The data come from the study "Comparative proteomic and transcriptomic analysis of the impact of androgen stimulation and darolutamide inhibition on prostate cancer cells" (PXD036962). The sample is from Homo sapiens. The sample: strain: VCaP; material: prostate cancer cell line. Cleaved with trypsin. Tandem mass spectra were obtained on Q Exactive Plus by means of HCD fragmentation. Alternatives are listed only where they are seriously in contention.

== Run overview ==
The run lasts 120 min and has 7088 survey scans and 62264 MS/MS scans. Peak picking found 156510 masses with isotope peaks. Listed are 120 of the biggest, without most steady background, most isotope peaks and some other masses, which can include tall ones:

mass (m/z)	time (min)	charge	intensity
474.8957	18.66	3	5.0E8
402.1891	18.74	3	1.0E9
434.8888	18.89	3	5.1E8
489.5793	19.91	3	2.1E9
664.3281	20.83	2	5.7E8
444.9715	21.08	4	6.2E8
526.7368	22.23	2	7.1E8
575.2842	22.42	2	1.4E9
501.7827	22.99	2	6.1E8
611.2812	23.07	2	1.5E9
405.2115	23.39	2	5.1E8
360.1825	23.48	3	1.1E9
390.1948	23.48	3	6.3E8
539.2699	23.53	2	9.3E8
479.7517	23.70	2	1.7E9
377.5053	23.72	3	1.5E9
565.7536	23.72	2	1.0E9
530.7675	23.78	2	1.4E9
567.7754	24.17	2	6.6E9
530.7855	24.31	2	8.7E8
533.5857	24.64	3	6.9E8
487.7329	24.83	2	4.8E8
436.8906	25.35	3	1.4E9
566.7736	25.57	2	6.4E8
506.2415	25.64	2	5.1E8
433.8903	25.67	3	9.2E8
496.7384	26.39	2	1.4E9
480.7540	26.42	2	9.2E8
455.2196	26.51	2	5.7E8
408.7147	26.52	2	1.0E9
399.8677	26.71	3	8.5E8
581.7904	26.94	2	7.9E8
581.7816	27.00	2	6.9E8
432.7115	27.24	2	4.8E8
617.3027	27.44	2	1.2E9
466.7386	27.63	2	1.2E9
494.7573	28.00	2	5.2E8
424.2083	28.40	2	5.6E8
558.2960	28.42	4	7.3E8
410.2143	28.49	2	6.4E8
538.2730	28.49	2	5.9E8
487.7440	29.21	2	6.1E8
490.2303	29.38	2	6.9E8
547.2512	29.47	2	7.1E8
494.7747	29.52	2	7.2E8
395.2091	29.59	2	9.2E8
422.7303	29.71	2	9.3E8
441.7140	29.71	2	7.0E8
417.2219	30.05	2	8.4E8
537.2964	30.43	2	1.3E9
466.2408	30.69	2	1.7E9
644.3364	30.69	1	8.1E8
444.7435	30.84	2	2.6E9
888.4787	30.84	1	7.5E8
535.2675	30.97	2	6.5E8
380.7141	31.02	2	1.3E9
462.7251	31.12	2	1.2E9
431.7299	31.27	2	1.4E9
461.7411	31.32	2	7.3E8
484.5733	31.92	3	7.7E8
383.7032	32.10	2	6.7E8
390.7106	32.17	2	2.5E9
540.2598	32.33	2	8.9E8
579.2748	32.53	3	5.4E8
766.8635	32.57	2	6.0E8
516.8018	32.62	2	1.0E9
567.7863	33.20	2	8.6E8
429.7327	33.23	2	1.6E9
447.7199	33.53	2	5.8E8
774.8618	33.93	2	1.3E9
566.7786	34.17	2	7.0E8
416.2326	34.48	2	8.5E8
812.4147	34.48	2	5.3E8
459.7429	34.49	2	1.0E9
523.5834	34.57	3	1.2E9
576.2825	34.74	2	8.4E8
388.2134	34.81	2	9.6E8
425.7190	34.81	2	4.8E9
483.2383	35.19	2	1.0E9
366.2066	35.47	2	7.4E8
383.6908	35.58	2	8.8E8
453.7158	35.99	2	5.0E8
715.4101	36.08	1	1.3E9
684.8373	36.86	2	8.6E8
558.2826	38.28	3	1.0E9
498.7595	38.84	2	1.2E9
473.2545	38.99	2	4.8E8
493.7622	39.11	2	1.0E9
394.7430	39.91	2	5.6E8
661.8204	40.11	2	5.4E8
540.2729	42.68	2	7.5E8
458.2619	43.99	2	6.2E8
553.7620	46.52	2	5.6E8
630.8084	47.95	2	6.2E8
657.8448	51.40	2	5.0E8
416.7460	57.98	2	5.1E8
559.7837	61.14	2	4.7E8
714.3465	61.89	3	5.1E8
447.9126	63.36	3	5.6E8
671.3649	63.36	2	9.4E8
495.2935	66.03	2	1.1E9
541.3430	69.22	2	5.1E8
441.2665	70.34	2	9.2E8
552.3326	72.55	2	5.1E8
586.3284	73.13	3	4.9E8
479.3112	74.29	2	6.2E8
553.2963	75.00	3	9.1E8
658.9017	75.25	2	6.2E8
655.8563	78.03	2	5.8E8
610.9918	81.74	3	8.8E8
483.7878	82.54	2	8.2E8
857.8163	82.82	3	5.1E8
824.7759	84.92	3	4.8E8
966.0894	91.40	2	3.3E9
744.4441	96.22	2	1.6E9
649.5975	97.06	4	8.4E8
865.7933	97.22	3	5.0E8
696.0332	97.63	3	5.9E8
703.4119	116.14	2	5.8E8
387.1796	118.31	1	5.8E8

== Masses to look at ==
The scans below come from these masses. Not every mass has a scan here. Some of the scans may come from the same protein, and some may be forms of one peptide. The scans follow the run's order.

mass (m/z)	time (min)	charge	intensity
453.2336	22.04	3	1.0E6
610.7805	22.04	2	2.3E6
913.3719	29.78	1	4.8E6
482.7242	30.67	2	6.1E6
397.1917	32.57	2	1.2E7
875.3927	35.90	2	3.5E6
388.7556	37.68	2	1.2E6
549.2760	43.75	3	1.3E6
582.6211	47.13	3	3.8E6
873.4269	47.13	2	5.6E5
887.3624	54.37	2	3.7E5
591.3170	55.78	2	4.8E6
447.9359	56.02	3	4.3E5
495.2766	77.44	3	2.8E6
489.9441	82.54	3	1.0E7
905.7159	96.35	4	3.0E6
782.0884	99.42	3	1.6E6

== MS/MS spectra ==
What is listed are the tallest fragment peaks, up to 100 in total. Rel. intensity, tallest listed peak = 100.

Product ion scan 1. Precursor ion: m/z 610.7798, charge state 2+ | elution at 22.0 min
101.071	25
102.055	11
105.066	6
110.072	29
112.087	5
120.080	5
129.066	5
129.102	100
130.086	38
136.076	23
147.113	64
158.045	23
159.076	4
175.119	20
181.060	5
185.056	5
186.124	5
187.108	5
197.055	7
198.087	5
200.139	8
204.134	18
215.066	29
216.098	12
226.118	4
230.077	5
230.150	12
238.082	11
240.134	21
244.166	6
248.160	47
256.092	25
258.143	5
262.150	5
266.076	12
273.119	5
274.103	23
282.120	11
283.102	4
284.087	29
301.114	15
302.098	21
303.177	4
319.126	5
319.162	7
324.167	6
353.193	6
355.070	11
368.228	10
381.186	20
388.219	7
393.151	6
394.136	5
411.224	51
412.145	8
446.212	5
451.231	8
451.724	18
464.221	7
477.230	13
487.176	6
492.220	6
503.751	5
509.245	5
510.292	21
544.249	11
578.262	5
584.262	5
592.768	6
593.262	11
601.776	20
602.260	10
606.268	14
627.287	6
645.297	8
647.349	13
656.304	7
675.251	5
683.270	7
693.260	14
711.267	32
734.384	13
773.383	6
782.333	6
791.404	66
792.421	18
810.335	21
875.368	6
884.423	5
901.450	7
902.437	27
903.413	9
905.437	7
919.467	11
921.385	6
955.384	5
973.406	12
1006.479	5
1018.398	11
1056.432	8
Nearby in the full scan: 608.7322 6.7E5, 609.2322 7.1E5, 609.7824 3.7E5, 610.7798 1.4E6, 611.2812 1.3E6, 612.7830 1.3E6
Shortlist: {"[+27.9949]-EGSQGSHVYTK": 0.90}
Labelled peaks: y(1)-H2O 129.102, y(7) 791.404, y(1) 147.113, y(3) 411.224, y(2) 248.160, y(1)-NH3 130.086, b(7) 711.267, b(2) 215.066, b(3)-H2O 284.087, immonium H 110.072, y(8)-NH3 902.437, immonium Q 101.071, immonium Y 136.076, b(1) 158.045, a(3) 274.103, b(3) 302.098, b(8) 810.335, y(4) 510.292, int GSHV 381.186, p-H2O++ 601.776, y(8)-NH3++ 451.724, b(7)-H2O 693.260, y(6) 734.384, y(5) 647.349, b(9) 973.406, int SQ 216.098, y(2)-H2O 230.150, y(8) 919.467, int GSH 282.120, immonium E 102.055, y(8)-H2O++ 451.231, b(4)-H2O 412.145, b(10)-H2O 1056.432, b(2)-H2O 197.055, y(8)-H2O 901.450, a(7) 683.270, int SHV 324.167, b(5) 487.176, y(9)++ 503.751, int GSQ 273.119, int SQ-H2O 198.087, b(9)-H2O 955.384

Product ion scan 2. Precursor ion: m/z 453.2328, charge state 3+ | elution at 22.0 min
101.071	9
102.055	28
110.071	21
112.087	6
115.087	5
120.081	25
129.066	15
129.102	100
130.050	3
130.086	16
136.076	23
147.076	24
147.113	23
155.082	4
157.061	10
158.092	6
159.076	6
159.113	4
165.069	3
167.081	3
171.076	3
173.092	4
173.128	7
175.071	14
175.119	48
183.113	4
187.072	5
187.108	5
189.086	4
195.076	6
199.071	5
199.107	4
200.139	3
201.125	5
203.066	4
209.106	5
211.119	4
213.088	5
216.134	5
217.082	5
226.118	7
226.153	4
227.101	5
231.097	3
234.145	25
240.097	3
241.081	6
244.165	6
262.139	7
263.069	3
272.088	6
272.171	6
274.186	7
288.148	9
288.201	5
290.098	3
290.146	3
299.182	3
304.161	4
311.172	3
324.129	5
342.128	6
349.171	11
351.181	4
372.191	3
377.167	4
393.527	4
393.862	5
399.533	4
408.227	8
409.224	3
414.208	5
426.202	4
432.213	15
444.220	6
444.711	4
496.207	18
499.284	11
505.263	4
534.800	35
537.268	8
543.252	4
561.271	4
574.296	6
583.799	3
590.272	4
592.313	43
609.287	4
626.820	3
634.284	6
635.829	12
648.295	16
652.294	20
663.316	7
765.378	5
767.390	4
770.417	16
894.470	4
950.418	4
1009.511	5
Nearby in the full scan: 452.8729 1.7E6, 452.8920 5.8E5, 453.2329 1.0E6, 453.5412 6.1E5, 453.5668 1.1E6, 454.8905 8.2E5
Shortlist: {"SSDAARPVGQVDR": 0.99}
Labelled peaks: y(1) 175.119, y(11)++ 592.313, y(10)++ 534.800, a(2) 147.076, y(7) 770.417, b(2) 175.071, y(12)++ 635.829, y(9)++ 499.284, b(2)-H2O 157.061, immonium Q 101.071, y(5) 574.296, y(1)-NH3 158.092, b(3)-H2O 272.088, immonium R-NH3 112.087, int DAAR 414.208, y(11)-NH3++ 583.799, y(12)-H2O++ 626.820, b(3) 290.098, y(2) 290.146, y(3)-NH3 372.191, int AAR 299.182

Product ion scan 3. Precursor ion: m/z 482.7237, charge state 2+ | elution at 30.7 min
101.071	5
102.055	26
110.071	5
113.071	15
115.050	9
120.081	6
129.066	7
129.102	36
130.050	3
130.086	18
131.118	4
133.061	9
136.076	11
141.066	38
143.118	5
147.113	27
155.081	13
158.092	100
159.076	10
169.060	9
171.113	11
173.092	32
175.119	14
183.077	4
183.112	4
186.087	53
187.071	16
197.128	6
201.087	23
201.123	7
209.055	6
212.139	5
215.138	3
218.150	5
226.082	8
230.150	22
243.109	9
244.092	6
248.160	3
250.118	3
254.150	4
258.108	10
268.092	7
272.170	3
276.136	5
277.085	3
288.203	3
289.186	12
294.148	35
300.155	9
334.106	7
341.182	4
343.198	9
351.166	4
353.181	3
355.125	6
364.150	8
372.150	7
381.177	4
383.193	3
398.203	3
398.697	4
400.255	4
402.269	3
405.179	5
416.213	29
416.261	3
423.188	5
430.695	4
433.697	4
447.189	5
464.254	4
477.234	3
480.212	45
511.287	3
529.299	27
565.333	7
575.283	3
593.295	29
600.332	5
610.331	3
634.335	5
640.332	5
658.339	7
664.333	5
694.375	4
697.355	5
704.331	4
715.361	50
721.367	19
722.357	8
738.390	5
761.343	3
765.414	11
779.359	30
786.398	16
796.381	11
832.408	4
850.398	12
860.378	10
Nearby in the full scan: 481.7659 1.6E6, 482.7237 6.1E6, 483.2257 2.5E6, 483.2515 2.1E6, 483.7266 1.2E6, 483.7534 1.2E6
Shortlist: {"NAGEIGEM[+15.9949]K": 0.99}
Labelled peaks: a(2) 158.092, b(2) 186.087, y(7)-CH4SO 715.361, y(4) 480.212, y(1)-H2O 129.102, y(2) 294.148, y(7) 779.359, y(4)-CH4SO 416.213, y(5) 593.295, y(5)-CH4SO 529.299, y(1) 147.113, immonium E 102.055, y(2)-CH4SO 230.150, y(1)-NH3 130.086, y(8)-CH4SO 786.398, y(8) 850.398, int AGE 258.108, int GEI 300.155, b(2)-NH3 169.060, b(3) 243.109, b(3)-NH3 226.082, b(4) 372.150, y(6)-CH4SO 658.339, int GEM[+15.9949] 334.106, b(4)-NH3 355.125, y(3)-H2O 405.179, y(2)-H2O 276.136, y(3) 423.188, int IGEM[+15.9949] 447.189, y(7)-H2O++ 381.177, y(6)-H2O 704.331, y(7)-H2O 761.343, y(5)-H2O 575.283

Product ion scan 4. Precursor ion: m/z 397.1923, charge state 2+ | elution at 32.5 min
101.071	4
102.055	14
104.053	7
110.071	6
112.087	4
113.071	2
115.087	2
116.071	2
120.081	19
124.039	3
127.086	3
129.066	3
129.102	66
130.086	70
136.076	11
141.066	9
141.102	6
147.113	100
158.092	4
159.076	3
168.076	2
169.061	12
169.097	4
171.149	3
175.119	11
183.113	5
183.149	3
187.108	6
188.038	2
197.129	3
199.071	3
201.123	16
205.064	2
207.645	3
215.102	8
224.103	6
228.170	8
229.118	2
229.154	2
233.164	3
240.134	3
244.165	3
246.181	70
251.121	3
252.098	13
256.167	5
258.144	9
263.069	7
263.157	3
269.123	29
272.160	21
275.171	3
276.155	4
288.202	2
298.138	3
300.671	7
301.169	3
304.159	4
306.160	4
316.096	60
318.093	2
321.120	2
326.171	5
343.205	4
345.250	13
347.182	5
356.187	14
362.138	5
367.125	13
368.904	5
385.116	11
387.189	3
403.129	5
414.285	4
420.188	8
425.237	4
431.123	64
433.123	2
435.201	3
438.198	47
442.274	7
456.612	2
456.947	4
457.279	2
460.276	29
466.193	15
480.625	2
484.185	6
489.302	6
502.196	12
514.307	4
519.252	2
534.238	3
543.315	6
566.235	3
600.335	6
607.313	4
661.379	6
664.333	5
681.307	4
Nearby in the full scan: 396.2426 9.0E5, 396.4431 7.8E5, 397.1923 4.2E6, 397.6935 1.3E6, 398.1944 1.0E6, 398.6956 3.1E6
Shortlist: {"EGM[+15.9949]DVVK": 0.99}
Labelled peaks: y(1) 147.113, y(2) 246.181, y(1)-NH3 130.086, y(1)-H2O 129.102, b(4)-H2O 431.123, b(3)-H2O 316.096, y(4) 460.276, y(5)-CH4SO++ 272.160, a(1) 102.055, y(3) 345.250, b(2)-H2O 169.061, int DV 215.102, y(2)-H2O 228.170, immonium M 104.053, int M[+15.9949]D 263.069, y(6)-CH4SO 600.335, int DV-CO 187.108, y(5)-CH4SO 543.315, y(6) 664.333, int M[+15.9949]DV 362.138, y(5)++ 304.159, y(5) 607.313, a(2) 159.076, int GM[+15.9949] 205.064, y(2)-NH3 229.154

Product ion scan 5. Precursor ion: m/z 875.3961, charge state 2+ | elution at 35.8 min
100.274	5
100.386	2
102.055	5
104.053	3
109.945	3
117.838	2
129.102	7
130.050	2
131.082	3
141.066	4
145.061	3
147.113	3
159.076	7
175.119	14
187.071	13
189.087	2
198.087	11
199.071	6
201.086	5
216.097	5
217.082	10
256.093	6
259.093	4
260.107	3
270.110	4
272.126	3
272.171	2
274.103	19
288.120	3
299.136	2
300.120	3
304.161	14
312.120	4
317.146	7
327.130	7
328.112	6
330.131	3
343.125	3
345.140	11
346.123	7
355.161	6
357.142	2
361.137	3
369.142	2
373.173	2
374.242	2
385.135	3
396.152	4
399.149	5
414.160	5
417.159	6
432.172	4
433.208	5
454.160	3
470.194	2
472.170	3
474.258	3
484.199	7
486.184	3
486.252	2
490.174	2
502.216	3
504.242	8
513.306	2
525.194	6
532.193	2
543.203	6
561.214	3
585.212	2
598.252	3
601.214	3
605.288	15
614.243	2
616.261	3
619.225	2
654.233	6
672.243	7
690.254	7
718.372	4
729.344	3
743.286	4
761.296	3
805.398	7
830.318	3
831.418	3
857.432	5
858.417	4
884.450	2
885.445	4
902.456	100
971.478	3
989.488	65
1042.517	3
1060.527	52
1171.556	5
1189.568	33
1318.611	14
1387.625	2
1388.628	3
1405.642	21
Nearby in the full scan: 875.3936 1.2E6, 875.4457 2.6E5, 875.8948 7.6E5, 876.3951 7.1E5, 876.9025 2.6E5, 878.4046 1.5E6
Shortlist: {"ASGESEEASPSLTAEER": 0.99}
Labelled peaks: y(8) 902.456, y(9) 989.488, y(10) 1060.527, y(11) 1189.568, y(13) 1405.642, int SGE 274.103, y(5) 605.288, y(1) 175.119, y(2) 304.161, y(12) 1318.611, int GE 187.071, b(3)-H2O 198.087, b(4) 345.140, int ES 217.082, y(4) 504.242, a(4) 317.146, int ESE 346.123, b(2) 159.076, b(7) 690.254, b(4)-H2O 327.130, b(7)-H2O 672.243, y(7) 805.398, b(6)-H2O 543.203, int SGE-H2O 256.093, int ES-H2O 199.071, int ESE-H2O 328.112, int SEEA 417.159, y(11)-H2O 1171.556, immonium E 102.055, int EA 201.086, b(3) 216.097, y(3) 433.208, b(5)-H2O 414.160, b(5) 432.172, y(6) 718.372, int EE 259.093, b(8)-H2O 743.286, int EAS-H2O 270.110, b(2)-H2O 141.066, int EEA-H2O 312.120, int SPS 272.126, a(2) 131.082, int EEA 330.131, y(9)-H2O 971.478, y(13)-H2O isotope 1388.628, int SGES 361.137, int EAS 288.120, y(10)-H2O 1042.517, b(8) 761.296, int SG 145.061, b(6) 561.214, b(9)-H2O 830.318, int ES-CO 189.087, y(8)-H2O 884.450, y(13)-H2O 1387.625

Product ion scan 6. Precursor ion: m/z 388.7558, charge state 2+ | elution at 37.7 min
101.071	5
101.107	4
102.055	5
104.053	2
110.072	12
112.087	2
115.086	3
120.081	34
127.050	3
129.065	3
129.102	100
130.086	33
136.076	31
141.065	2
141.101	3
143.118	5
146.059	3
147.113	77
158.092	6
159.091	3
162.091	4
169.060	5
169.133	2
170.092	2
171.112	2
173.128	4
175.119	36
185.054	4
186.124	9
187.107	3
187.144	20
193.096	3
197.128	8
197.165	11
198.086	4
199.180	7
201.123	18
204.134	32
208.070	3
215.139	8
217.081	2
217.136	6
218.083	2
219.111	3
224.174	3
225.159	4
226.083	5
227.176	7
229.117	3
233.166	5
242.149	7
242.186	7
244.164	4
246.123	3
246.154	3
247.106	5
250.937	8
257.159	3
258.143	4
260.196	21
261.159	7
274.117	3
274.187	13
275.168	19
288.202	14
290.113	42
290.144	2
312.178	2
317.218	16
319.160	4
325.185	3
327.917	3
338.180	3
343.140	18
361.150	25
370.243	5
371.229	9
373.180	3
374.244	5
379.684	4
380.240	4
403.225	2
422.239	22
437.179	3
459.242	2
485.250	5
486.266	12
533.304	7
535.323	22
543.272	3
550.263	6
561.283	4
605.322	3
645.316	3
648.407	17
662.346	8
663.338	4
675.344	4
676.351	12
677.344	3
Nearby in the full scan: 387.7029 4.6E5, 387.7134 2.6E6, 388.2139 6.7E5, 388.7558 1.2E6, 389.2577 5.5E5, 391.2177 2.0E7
Shortlist: {"KIIGAFK": 0.90}
Labelled peaks: y(1)-H2O 129.102, y(1) 147.113, immonium F 120.081, y(1)-NH3 130.086, y(5) 535.323, y(4) 422.239, y(6) 648.407, b(2) 242.186, int IGA 242.149, b(5)-H2O++ 233.166, a(1) 101.107, b(2)-NH3 225.159, p-NH3++ 380.240, b(2)-H2O 224.174

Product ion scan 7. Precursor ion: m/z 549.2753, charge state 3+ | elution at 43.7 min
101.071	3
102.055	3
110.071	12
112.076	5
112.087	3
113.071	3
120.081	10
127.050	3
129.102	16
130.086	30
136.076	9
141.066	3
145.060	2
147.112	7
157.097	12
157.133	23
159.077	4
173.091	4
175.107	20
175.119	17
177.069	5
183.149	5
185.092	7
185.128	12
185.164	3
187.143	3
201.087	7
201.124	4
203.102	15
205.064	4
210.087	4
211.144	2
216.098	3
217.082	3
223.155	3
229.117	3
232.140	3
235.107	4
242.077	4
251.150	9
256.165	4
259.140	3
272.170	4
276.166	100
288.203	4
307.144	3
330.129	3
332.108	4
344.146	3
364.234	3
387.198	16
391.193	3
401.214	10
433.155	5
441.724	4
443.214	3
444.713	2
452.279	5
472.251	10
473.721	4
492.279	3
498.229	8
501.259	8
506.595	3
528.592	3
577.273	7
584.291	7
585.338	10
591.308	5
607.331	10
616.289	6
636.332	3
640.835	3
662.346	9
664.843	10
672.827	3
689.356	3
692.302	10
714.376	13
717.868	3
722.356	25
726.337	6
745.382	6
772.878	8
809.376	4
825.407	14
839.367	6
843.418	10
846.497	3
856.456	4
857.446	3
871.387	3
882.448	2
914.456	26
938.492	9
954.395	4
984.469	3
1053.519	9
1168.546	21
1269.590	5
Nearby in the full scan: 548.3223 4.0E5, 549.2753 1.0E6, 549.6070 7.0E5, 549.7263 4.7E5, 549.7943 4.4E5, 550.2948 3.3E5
Shortlist: {"TTDDIVLDRPEDTR": 0.99}
Labelled peaks: y(2) 276.166, y(12)++ 722.356, a(2) 175.107, y(1) 175.119, y(6)++ 387.198, b(2) 203.102, y(11)++ 664.843, y(10)++ 607.331, y(8)++ 501.259, int DRPE 498.229, y(13)++ 772.878, b(2)-H2O 185.092, b(4) 433.155, int TDD 332.108, y(8)-NH3 984.469, immonium E 102.055, int DDI 344.146, int DDIV 443.214, immonium R-NH3 112.087, y(7)-NH3 871.387, y(2)-NH3 259.140, y(3) 391.193, y(7)++ 444.713
Probably mixed in: AIAEELAPER (2+, m/z 549.79): b(2) 185.128, b(3) 256.165, y(3) 401.214, y(4) 472.251, y(5) 585.338, y(6) 714.376, y(7) 843.418, y(8) 914.456

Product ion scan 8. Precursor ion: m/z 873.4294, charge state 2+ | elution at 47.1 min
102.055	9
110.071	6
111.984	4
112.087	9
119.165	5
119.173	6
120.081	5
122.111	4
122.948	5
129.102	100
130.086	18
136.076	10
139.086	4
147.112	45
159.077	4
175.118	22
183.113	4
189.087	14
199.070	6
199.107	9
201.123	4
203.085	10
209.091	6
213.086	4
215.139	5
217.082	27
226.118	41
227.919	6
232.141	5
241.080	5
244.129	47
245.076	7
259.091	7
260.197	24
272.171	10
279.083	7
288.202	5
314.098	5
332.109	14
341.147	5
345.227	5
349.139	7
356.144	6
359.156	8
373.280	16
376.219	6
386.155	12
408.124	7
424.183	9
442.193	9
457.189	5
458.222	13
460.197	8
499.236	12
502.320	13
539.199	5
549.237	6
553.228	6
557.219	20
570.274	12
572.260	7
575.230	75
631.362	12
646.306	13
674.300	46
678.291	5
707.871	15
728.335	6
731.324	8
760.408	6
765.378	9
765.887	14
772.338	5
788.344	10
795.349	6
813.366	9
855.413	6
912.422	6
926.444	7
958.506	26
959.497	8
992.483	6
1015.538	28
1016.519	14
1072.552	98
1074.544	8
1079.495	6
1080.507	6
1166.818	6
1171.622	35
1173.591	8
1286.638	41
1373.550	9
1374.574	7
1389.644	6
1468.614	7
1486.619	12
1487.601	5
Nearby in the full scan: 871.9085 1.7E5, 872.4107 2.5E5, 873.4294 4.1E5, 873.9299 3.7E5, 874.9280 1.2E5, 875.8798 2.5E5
Shortlist: {"SEDKDVGGPTEEELLK": 0.99}
Labelled peaks: y(1)-H2O 129.102, y(10) 1072.552, b(5) 575.230, int DK 244.129, b(6) 674.300, y(1) 147.112, y(12) 1286.638, y(11) 1171.622, y(9) 1015.538, b(2) 217.082, y(8) 958.506, y(2) 260.197, b(5)-H2O 557.219, y(1)-NH3 130.086, y(3) 373.280, y(13)++ 707.871, b(3) 332.109, a(2) 189.087, y(4) 502.320, int DKDV 458.222, a(6) 646.306, y(5) 631.362, b(8)-NH3++ 386.155, b(8) 788.344, y(14)++ 765.378, b(13) 1373.550, b(4)-H2O 442.193, int PT 199.107, immonium E 102.055, b(4) 460.197, int DKD 359.156, b(7) 731.324, int EE 259.091, int ED 245.076, y(6) 760.408, b(2)-H2O 199.070, b(11)-H2O++ 549.237, int PTEE 457.189, b(13)-H2O++ 678.291, b(3)-H2O 314.098, int EE-H2O 241.080

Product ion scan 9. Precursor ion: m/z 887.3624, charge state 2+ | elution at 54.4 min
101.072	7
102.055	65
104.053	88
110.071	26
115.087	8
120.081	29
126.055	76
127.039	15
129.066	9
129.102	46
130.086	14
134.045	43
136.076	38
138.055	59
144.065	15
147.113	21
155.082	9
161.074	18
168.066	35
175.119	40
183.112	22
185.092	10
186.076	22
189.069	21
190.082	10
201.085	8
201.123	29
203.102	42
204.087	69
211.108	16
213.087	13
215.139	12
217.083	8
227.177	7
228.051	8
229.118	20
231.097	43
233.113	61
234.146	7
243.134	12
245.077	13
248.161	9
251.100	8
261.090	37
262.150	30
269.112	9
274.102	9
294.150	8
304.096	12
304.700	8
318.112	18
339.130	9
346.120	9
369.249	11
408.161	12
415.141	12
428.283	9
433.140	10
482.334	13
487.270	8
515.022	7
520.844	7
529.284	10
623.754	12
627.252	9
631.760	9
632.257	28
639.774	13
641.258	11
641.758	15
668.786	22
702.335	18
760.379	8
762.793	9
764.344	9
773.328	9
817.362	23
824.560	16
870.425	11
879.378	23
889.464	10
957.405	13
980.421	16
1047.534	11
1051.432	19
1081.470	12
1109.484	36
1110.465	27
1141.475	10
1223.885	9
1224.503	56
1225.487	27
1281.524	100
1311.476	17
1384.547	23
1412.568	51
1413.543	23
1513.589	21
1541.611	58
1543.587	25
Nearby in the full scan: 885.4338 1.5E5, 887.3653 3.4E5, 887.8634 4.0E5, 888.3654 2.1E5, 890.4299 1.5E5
Shortlist: {"TEDSIRDYEDGMEVD": 0.99}
Labelled peaks: b(11) 1281.524, immonium M 104.053, immonium E 102.055, y(2) 233.113, b(13) 1541.611, b(10) 1224.503, b(12) 1412.568, y(1) 134.045, b(2) 231.097, a(2) 203.102, immonium Y 136.076, b(9) 1109.484, b(11)-H2O++ 632.257, b(7) 817.362, int GME 318.112, b(6) 702.335, b(8) 980.421, b(11)++ isotope 641.758, b(2)-H2O 213.087, int DGM 304.096, b(4)-H2O 415.141, b(11)++ 641.258, int EDGM 433.140, b(13)-NH3++ 762.793, b(3) 346.120

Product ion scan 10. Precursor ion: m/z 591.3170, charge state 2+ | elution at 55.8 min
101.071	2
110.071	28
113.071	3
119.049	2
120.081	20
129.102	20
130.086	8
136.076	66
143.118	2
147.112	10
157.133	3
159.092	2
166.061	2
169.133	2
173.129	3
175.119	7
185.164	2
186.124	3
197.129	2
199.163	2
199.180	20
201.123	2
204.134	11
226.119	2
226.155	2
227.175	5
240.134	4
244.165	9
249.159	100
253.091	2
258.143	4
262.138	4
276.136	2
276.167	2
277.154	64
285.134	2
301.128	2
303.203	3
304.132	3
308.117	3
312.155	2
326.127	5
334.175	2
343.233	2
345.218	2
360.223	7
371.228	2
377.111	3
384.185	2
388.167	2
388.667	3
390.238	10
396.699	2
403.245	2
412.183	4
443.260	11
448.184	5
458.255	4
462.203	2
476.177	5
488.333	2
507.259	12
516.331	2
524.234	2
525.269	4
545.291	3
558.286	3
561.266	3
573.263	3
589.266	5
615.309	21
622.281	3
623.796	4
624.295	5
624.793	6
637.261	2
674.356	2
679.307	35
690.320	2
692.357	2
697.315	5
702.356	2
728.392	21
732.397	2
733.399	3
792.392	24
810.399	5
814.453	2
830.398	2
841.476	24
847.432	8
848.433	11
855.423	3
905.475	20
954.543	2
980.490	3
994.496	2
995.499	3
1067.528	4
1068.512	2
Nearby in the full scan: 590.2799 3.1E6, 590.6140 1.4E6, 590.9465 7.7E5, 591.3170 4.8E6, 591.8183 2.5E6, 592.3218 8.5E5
Shortlist: {"YIIIGDM[+15.9949]GVGK": 0.99}
Labelled peaks: a(2) 249.159, immonium Y 136.076, b(2) 277.154, y(7) 679.307, y(8) 792.392, y(9)-CH4SO 841.476, y(8)-CH4SO 728.392, y(7)-CH4SO 615.309, int II-CO 199.180, y(1)-H2O 129.102, y(9) 905.475, y(5) 507.259, y(2) 204.134, y(5)-CH4SO 443.260, y(1) 147.112, b(3) 390.238, y(1)-NH3 130.086, y(4) 360.223, int II 227.175, y(6) 622.281, int M[+15.9949]GV 304.132, y(2)-H2O 186.124, y(3) 303.203, y(6)-CH4SO 558.286, int GDM[+15.9949]G 377.111, y(8)++ 396.699
Probably mixed in: RVFITDDFHDMM[+15.9949]PK (3+, m/z 589.95): y(2) 244.165, b(3) 403.245, b(4) 516.331, b(7) 847.432, b(8) 994.496

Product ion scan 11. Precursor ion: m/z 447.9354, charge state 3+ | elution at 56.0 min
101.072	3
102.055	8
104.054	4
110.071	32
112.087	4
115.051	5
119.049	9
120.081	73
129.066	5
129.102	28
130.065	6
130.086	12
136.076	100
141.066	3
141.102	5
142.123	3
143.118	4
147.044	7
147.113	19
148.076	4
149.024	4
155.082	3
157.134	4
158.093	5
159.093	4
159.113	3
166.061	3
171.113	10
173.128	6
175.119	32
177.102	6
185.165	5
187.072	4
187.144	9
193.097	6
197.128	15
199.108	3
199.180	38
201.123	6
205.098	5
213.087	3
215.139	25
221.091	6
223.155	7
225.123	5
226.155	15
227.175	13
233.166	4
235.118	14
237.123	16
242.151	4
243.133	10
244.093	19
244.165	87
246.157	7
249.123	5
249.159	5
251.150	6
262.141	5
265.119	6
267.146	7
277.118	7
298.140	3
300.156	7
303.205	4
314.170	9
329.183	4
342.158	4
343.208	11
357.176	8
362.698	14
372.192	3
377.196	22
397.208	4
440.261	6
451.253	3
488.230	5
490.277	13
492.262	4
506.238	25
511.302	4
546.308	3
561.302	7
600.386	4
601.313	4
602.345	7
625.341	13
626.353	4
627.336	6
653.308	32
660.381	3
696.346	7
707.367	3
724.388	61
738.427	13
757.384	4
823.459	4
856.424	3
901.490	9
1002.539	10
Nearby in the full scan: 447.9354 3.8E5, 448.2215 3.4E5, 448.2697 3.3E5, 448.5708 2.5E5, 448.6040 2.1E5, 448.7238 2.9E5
Shortlist: {"ILITYINAHGVK": 0.99}
Labelled peaks: immonium Y 136.076, a(2) 199.180, immonium H 110.071, y(1)-H2O 129.102, y(1) 147.113, y(6) 625.341, y(7) 738.427, b(2) 227.175, y(1)-NH3 130.086, y(9) 1002.539, y(8) 901.490, y(4) 440.261, y(3) 303.205, y(5) 511.302, y(8)++ 451.253
Probably mixed in: YGGELVPHFPAR (3+, m/z 448.24): y(1) 175.119, b(2) 221.091, y(2) 246.157, y(3) 343.208, y(4) 490.277, y(5) 627.336, y(6) 724.388, y(7) 823.459

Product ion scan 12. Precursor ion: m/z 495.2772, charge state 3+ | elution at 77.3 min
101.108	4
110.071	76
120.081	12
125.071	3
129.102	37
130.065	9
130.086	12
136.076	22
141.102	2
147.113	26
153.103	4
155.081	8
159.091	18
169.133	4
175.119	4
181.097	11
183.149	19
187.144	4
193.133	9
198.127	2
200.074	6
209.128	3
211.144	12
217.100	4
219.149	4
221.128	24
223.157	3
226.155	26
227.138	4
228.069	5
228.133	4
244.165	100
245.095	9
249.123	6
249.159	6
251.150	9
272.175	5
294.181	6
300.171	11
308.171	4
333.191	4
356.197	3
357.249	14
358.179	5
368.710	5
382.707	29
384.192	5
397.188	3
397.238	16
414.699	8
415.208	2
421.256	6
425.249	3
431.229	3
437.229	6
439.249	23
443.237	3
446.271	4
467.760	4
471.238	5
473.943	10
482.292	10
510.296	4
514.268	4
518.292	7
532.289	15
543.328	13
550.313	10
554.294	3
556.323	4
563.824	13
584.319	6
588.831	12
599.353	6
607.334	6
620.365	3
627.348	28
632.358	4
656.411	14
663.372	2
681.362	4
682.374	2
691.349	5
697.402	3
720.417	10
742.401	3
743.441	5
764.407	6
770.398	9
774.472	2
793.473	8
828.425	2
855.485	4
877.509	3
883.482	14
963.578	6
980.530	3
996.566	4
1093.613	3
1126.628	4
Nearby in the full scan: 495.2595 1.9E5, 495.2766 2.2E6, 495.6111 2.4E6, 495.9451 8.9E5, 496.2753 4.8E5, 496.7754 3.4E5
Shortlist: {"M[+15.9949]PLYGLHLWLPK": 0.99}
Labelled peaks: y(2) 244.165, immonium H 110.071, y(1)-H2O 129.102, b(6)-CH4SO 627.348, y(1) 147.113, y(2)-H2O 226.155, immonium Y 136.076, immonium W 159.091, y(6)++ 397.238, y(5) 656.411, y(3) 357.249, y(9)++ 563.824, y(4) 543.328, y(1)-NH3 130.086, b(2)-CH4SO 181.097, y(8)++ 482.292, p-CH4SO+++ 473.943, int LHLW 550.313, b(2) 245.095, y(6) 793.473, y(8) 963.578, b(7)-CH4SO 764.407, int HLW 437.229, int GLHL 421.256, b(3)-CH4SO 294.181, b(3) 358.179, b(6) 691.349, int YGLH 471.238, b(5)-CH4SO 514.268, int GLH 308.171, a(2) 217.100, immonium K 101.108, y(2)-NH3 227.138, int PLYG 431.229, y(10)++ 620.365

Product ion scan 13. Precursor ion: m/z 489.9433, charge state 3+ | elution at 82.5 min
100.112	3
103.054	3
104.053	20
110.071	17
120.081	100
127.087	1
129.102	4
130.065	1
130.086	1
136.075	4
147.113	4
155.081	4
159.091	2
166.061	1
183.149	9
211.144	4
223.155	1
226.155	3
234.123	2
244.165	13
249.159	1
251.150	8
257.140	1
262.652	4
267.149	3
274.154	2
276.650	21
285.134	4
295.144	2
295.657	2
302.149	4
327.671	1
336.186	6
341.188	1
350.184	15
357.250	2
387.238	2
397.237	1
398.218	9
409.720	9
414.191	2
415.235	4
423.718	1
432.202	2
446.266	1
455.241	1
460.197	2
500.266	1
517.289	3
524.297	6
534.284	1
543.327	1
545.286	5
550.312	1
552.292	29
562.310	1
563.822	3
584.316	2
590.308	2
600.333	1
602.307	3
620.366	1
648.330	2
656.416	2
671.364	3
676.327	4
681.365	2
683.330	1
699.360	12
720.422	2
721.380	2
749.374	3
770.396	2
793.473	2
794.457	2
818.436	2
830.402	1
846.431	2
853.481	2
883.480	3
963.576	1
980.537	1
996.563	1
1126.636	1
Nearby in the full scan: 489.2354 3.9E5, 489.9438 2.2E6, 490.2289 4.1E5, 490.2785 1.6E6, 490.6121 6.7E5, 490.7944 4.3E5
Against scan 12, this peptide measures about 16.00 Da lighter. The peaks in common include that scan's y(3), y(4), y(5), y(6), y(6)++, y(8), y(9)++ and y(10)++.
Shortlist: {"MPLYGLHLWLPK": 0.99}
Labelled peaks: immonium M 104.053, immonium H 110.071, y(2) 244.165, y(1)-H2O 129.102, y(1) 147.113, immonium Y 136.075, y(2)-H2O 226.155, y(9)++ 563.822, y(6) 793.473, y(3) 357.250, immonium W 159.091, y(5) 656.416, y(4) 543.327, y(9) 1126.636, y(1)-NH3 130.086, y(10)++ 620.366, y(8) 963.576, y(11)+++ 446.266, y(6)++ 397.237

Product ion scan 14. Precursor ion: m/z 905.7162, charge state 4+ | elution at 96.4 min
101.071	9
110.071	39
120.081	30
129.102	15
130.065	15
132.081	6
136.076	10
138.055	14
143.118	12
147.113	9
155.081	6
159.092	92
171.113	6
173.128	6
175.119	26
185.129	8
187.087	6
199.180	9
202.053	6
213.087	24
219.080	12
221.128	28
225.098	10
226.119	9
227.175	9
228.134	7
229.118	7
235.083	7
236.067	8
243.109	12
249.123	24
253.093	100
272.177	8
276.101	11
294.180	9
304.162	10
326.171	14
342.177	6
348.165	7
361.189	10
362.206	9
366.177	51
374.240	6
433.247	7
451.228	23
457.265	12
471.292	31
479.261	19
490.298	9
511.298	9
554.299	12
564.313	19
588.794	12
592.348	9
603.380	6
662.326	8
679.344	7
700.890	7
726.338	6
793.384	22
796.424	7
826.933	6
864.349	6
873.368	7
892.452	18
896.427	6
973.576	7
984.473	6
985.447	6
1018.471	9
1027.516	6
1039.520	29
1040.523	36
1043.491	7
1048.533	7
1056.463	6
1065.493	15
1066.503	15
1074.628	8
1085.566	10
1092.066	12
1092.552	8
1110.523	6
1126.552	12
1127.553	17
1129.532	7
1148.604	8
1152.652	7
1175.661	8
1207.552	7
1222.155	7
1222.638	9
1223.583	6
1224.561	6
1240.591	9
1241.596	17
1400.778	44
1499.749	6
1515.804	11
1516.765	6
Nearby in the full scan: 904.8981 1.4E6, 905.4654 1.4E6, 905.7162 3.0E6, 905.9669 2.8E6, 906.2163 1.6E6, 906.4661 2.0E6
Shortlist: {"DHILLFNDAHFLMASLGAHDPQTTQELLTTLR via the M+1 peak": 0.85}
Labelled peaks: b(2) 253.093, b(3) 366.177, y(12) 1400.778, immonium H 110.071, b(9) isotope 1040.523, immonium F 120.081, b(9) 1039.520, y(1) 175.119, b(4) 479.261, b(10)++ 588.794, int ELLT 457.265, y(20)++ 1092.066, y(13) 1515.804, a(2) 225.098, y(4) 490.298, b(5) 592.348, immonium Q 101.071, y(10) 1175.661, y(21)++ 1148.604, b(11)++ 662.326, y(12)++ 700.890, y(8) 973.576, b(2)-H2O 235.083, b(3)-H2O 348.165, y(5) 603.380, y(14)++ 826.933

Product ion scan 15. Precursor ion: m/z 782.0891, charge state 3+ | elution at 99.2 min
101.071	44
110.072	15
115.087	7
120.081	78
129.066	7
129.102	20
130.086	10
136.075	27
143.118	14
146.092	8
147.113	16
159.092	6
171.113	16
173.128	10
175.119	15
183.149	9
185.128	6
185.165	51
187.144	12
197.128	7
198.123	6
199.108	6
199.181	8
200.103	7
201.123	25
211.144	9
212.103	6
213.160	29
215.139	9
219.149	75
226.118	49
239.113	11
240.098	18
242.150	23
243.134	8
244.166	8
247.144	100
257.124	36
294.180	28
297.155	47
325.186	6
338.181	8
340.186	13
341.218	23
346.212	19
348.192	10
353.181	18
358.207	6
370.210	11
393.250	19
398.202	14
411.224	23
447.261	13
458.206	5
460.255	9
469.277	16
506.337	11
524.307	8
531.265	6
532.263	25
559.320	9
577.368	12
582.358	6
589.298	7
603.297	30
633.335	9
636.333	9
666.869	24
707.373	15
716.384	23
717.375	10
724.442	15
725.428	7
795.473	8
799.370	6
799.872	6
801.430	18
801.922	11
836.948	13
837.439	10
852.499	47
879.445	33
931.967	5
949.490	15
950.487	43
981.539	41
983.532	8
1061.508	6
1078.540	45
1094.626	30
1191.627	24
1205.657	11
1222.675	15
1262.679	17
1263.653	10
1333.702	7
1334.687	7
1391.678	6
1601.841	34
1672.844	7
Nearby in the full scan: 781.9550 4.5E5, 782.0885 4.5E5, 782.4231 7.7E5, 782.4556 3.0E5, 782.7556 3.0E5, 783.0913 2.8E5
Shortlist: {"VFVTPQAPLEAIQAYLAGHYR": 0.99}
Labelled peaks: b(2) 247.144, immonium F 120.081, a(2) 219.149, int PQA 297.155, y(9) 1078.540, immonium Q 101.071, y(8) 950.487, y(14) 1601.841, y(7) 879.445, y(5) 603.297, immonium Y 136.075, y(4) 532.263, y(10) 1191.627, int LAG 242.150, int APLE 411.224, y(6) 716.384, b(3) 346.212, y(14)++ 801.430, y(11) 1262.679, y(17)++ 949.490, immonium H 110.072, y(1) 175.119, int TPQA 398.202, y(15)++ 836.948, int PLE 340.186, b(4) 447.261, int FVT 348.192, int PQAPLE 636.333, int PLEAI 524.307, y(2) 338.181, y(9)-NH3 1061.508, y(9)-NH3++ 531.265

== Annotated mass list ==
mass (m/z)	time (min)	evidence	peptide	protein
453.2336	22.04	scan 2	SSDAARPVGQVDR	SZT2
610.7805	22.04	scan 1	[+27.9949]-EGSQGSHVYTK	A2M of Bos taurus, a contaminant
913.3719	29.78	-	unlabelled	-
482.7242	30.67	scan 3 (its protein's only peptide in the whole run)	NAGEIGEM[+15.9949]K	YBX3 (rests on one peptide)
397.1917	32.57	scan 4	EGM[+15.9949]DVVK	PPIF
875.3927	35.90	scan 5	ASGESEEASPSLTAEER	KDM6A
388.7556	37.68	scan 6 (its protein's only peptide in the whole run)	KIIGAFK	DNAH1 (rests on one peptide)
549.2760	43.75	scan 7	TTDDIVLDRPEDTR	SZT2
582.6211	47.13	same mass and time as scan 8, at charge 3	SEDKDVGGPTEEELLK	KCTD3
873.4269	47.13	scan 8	SEDKDVGGPTEEELLK	KCTD3
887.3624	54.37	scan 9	TEDSIRDYEDGMEVD	CLNS1A
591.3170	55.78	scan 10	YIIIGDM[+15.9949]GVGK	RAB14
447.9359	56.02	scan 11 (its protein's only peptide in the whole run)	ILITYINAHGVK	GASK1B (rests on one peptide)
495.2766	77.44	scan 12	M[+15.9949]PLYGLHLWLPK	MT-ND4
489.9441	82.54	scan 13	MPLYGLHLWLPK	MT-ND4
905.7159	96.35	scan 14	DHILLFNDAHFLMASLGAHDPQTTQELLTTLR via the M+1 peak	TTC38
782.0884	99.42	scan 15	VFVTPQAPLEAIQAYLAGHYR	RNF213

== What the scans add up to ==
- Scans 2 and 7: 2 peptides of KICSTOR complex protein SZT2 (SZT2, Q5T011). These scans cover residues 2145-2157 and 2461-2474 of its 3432 residues.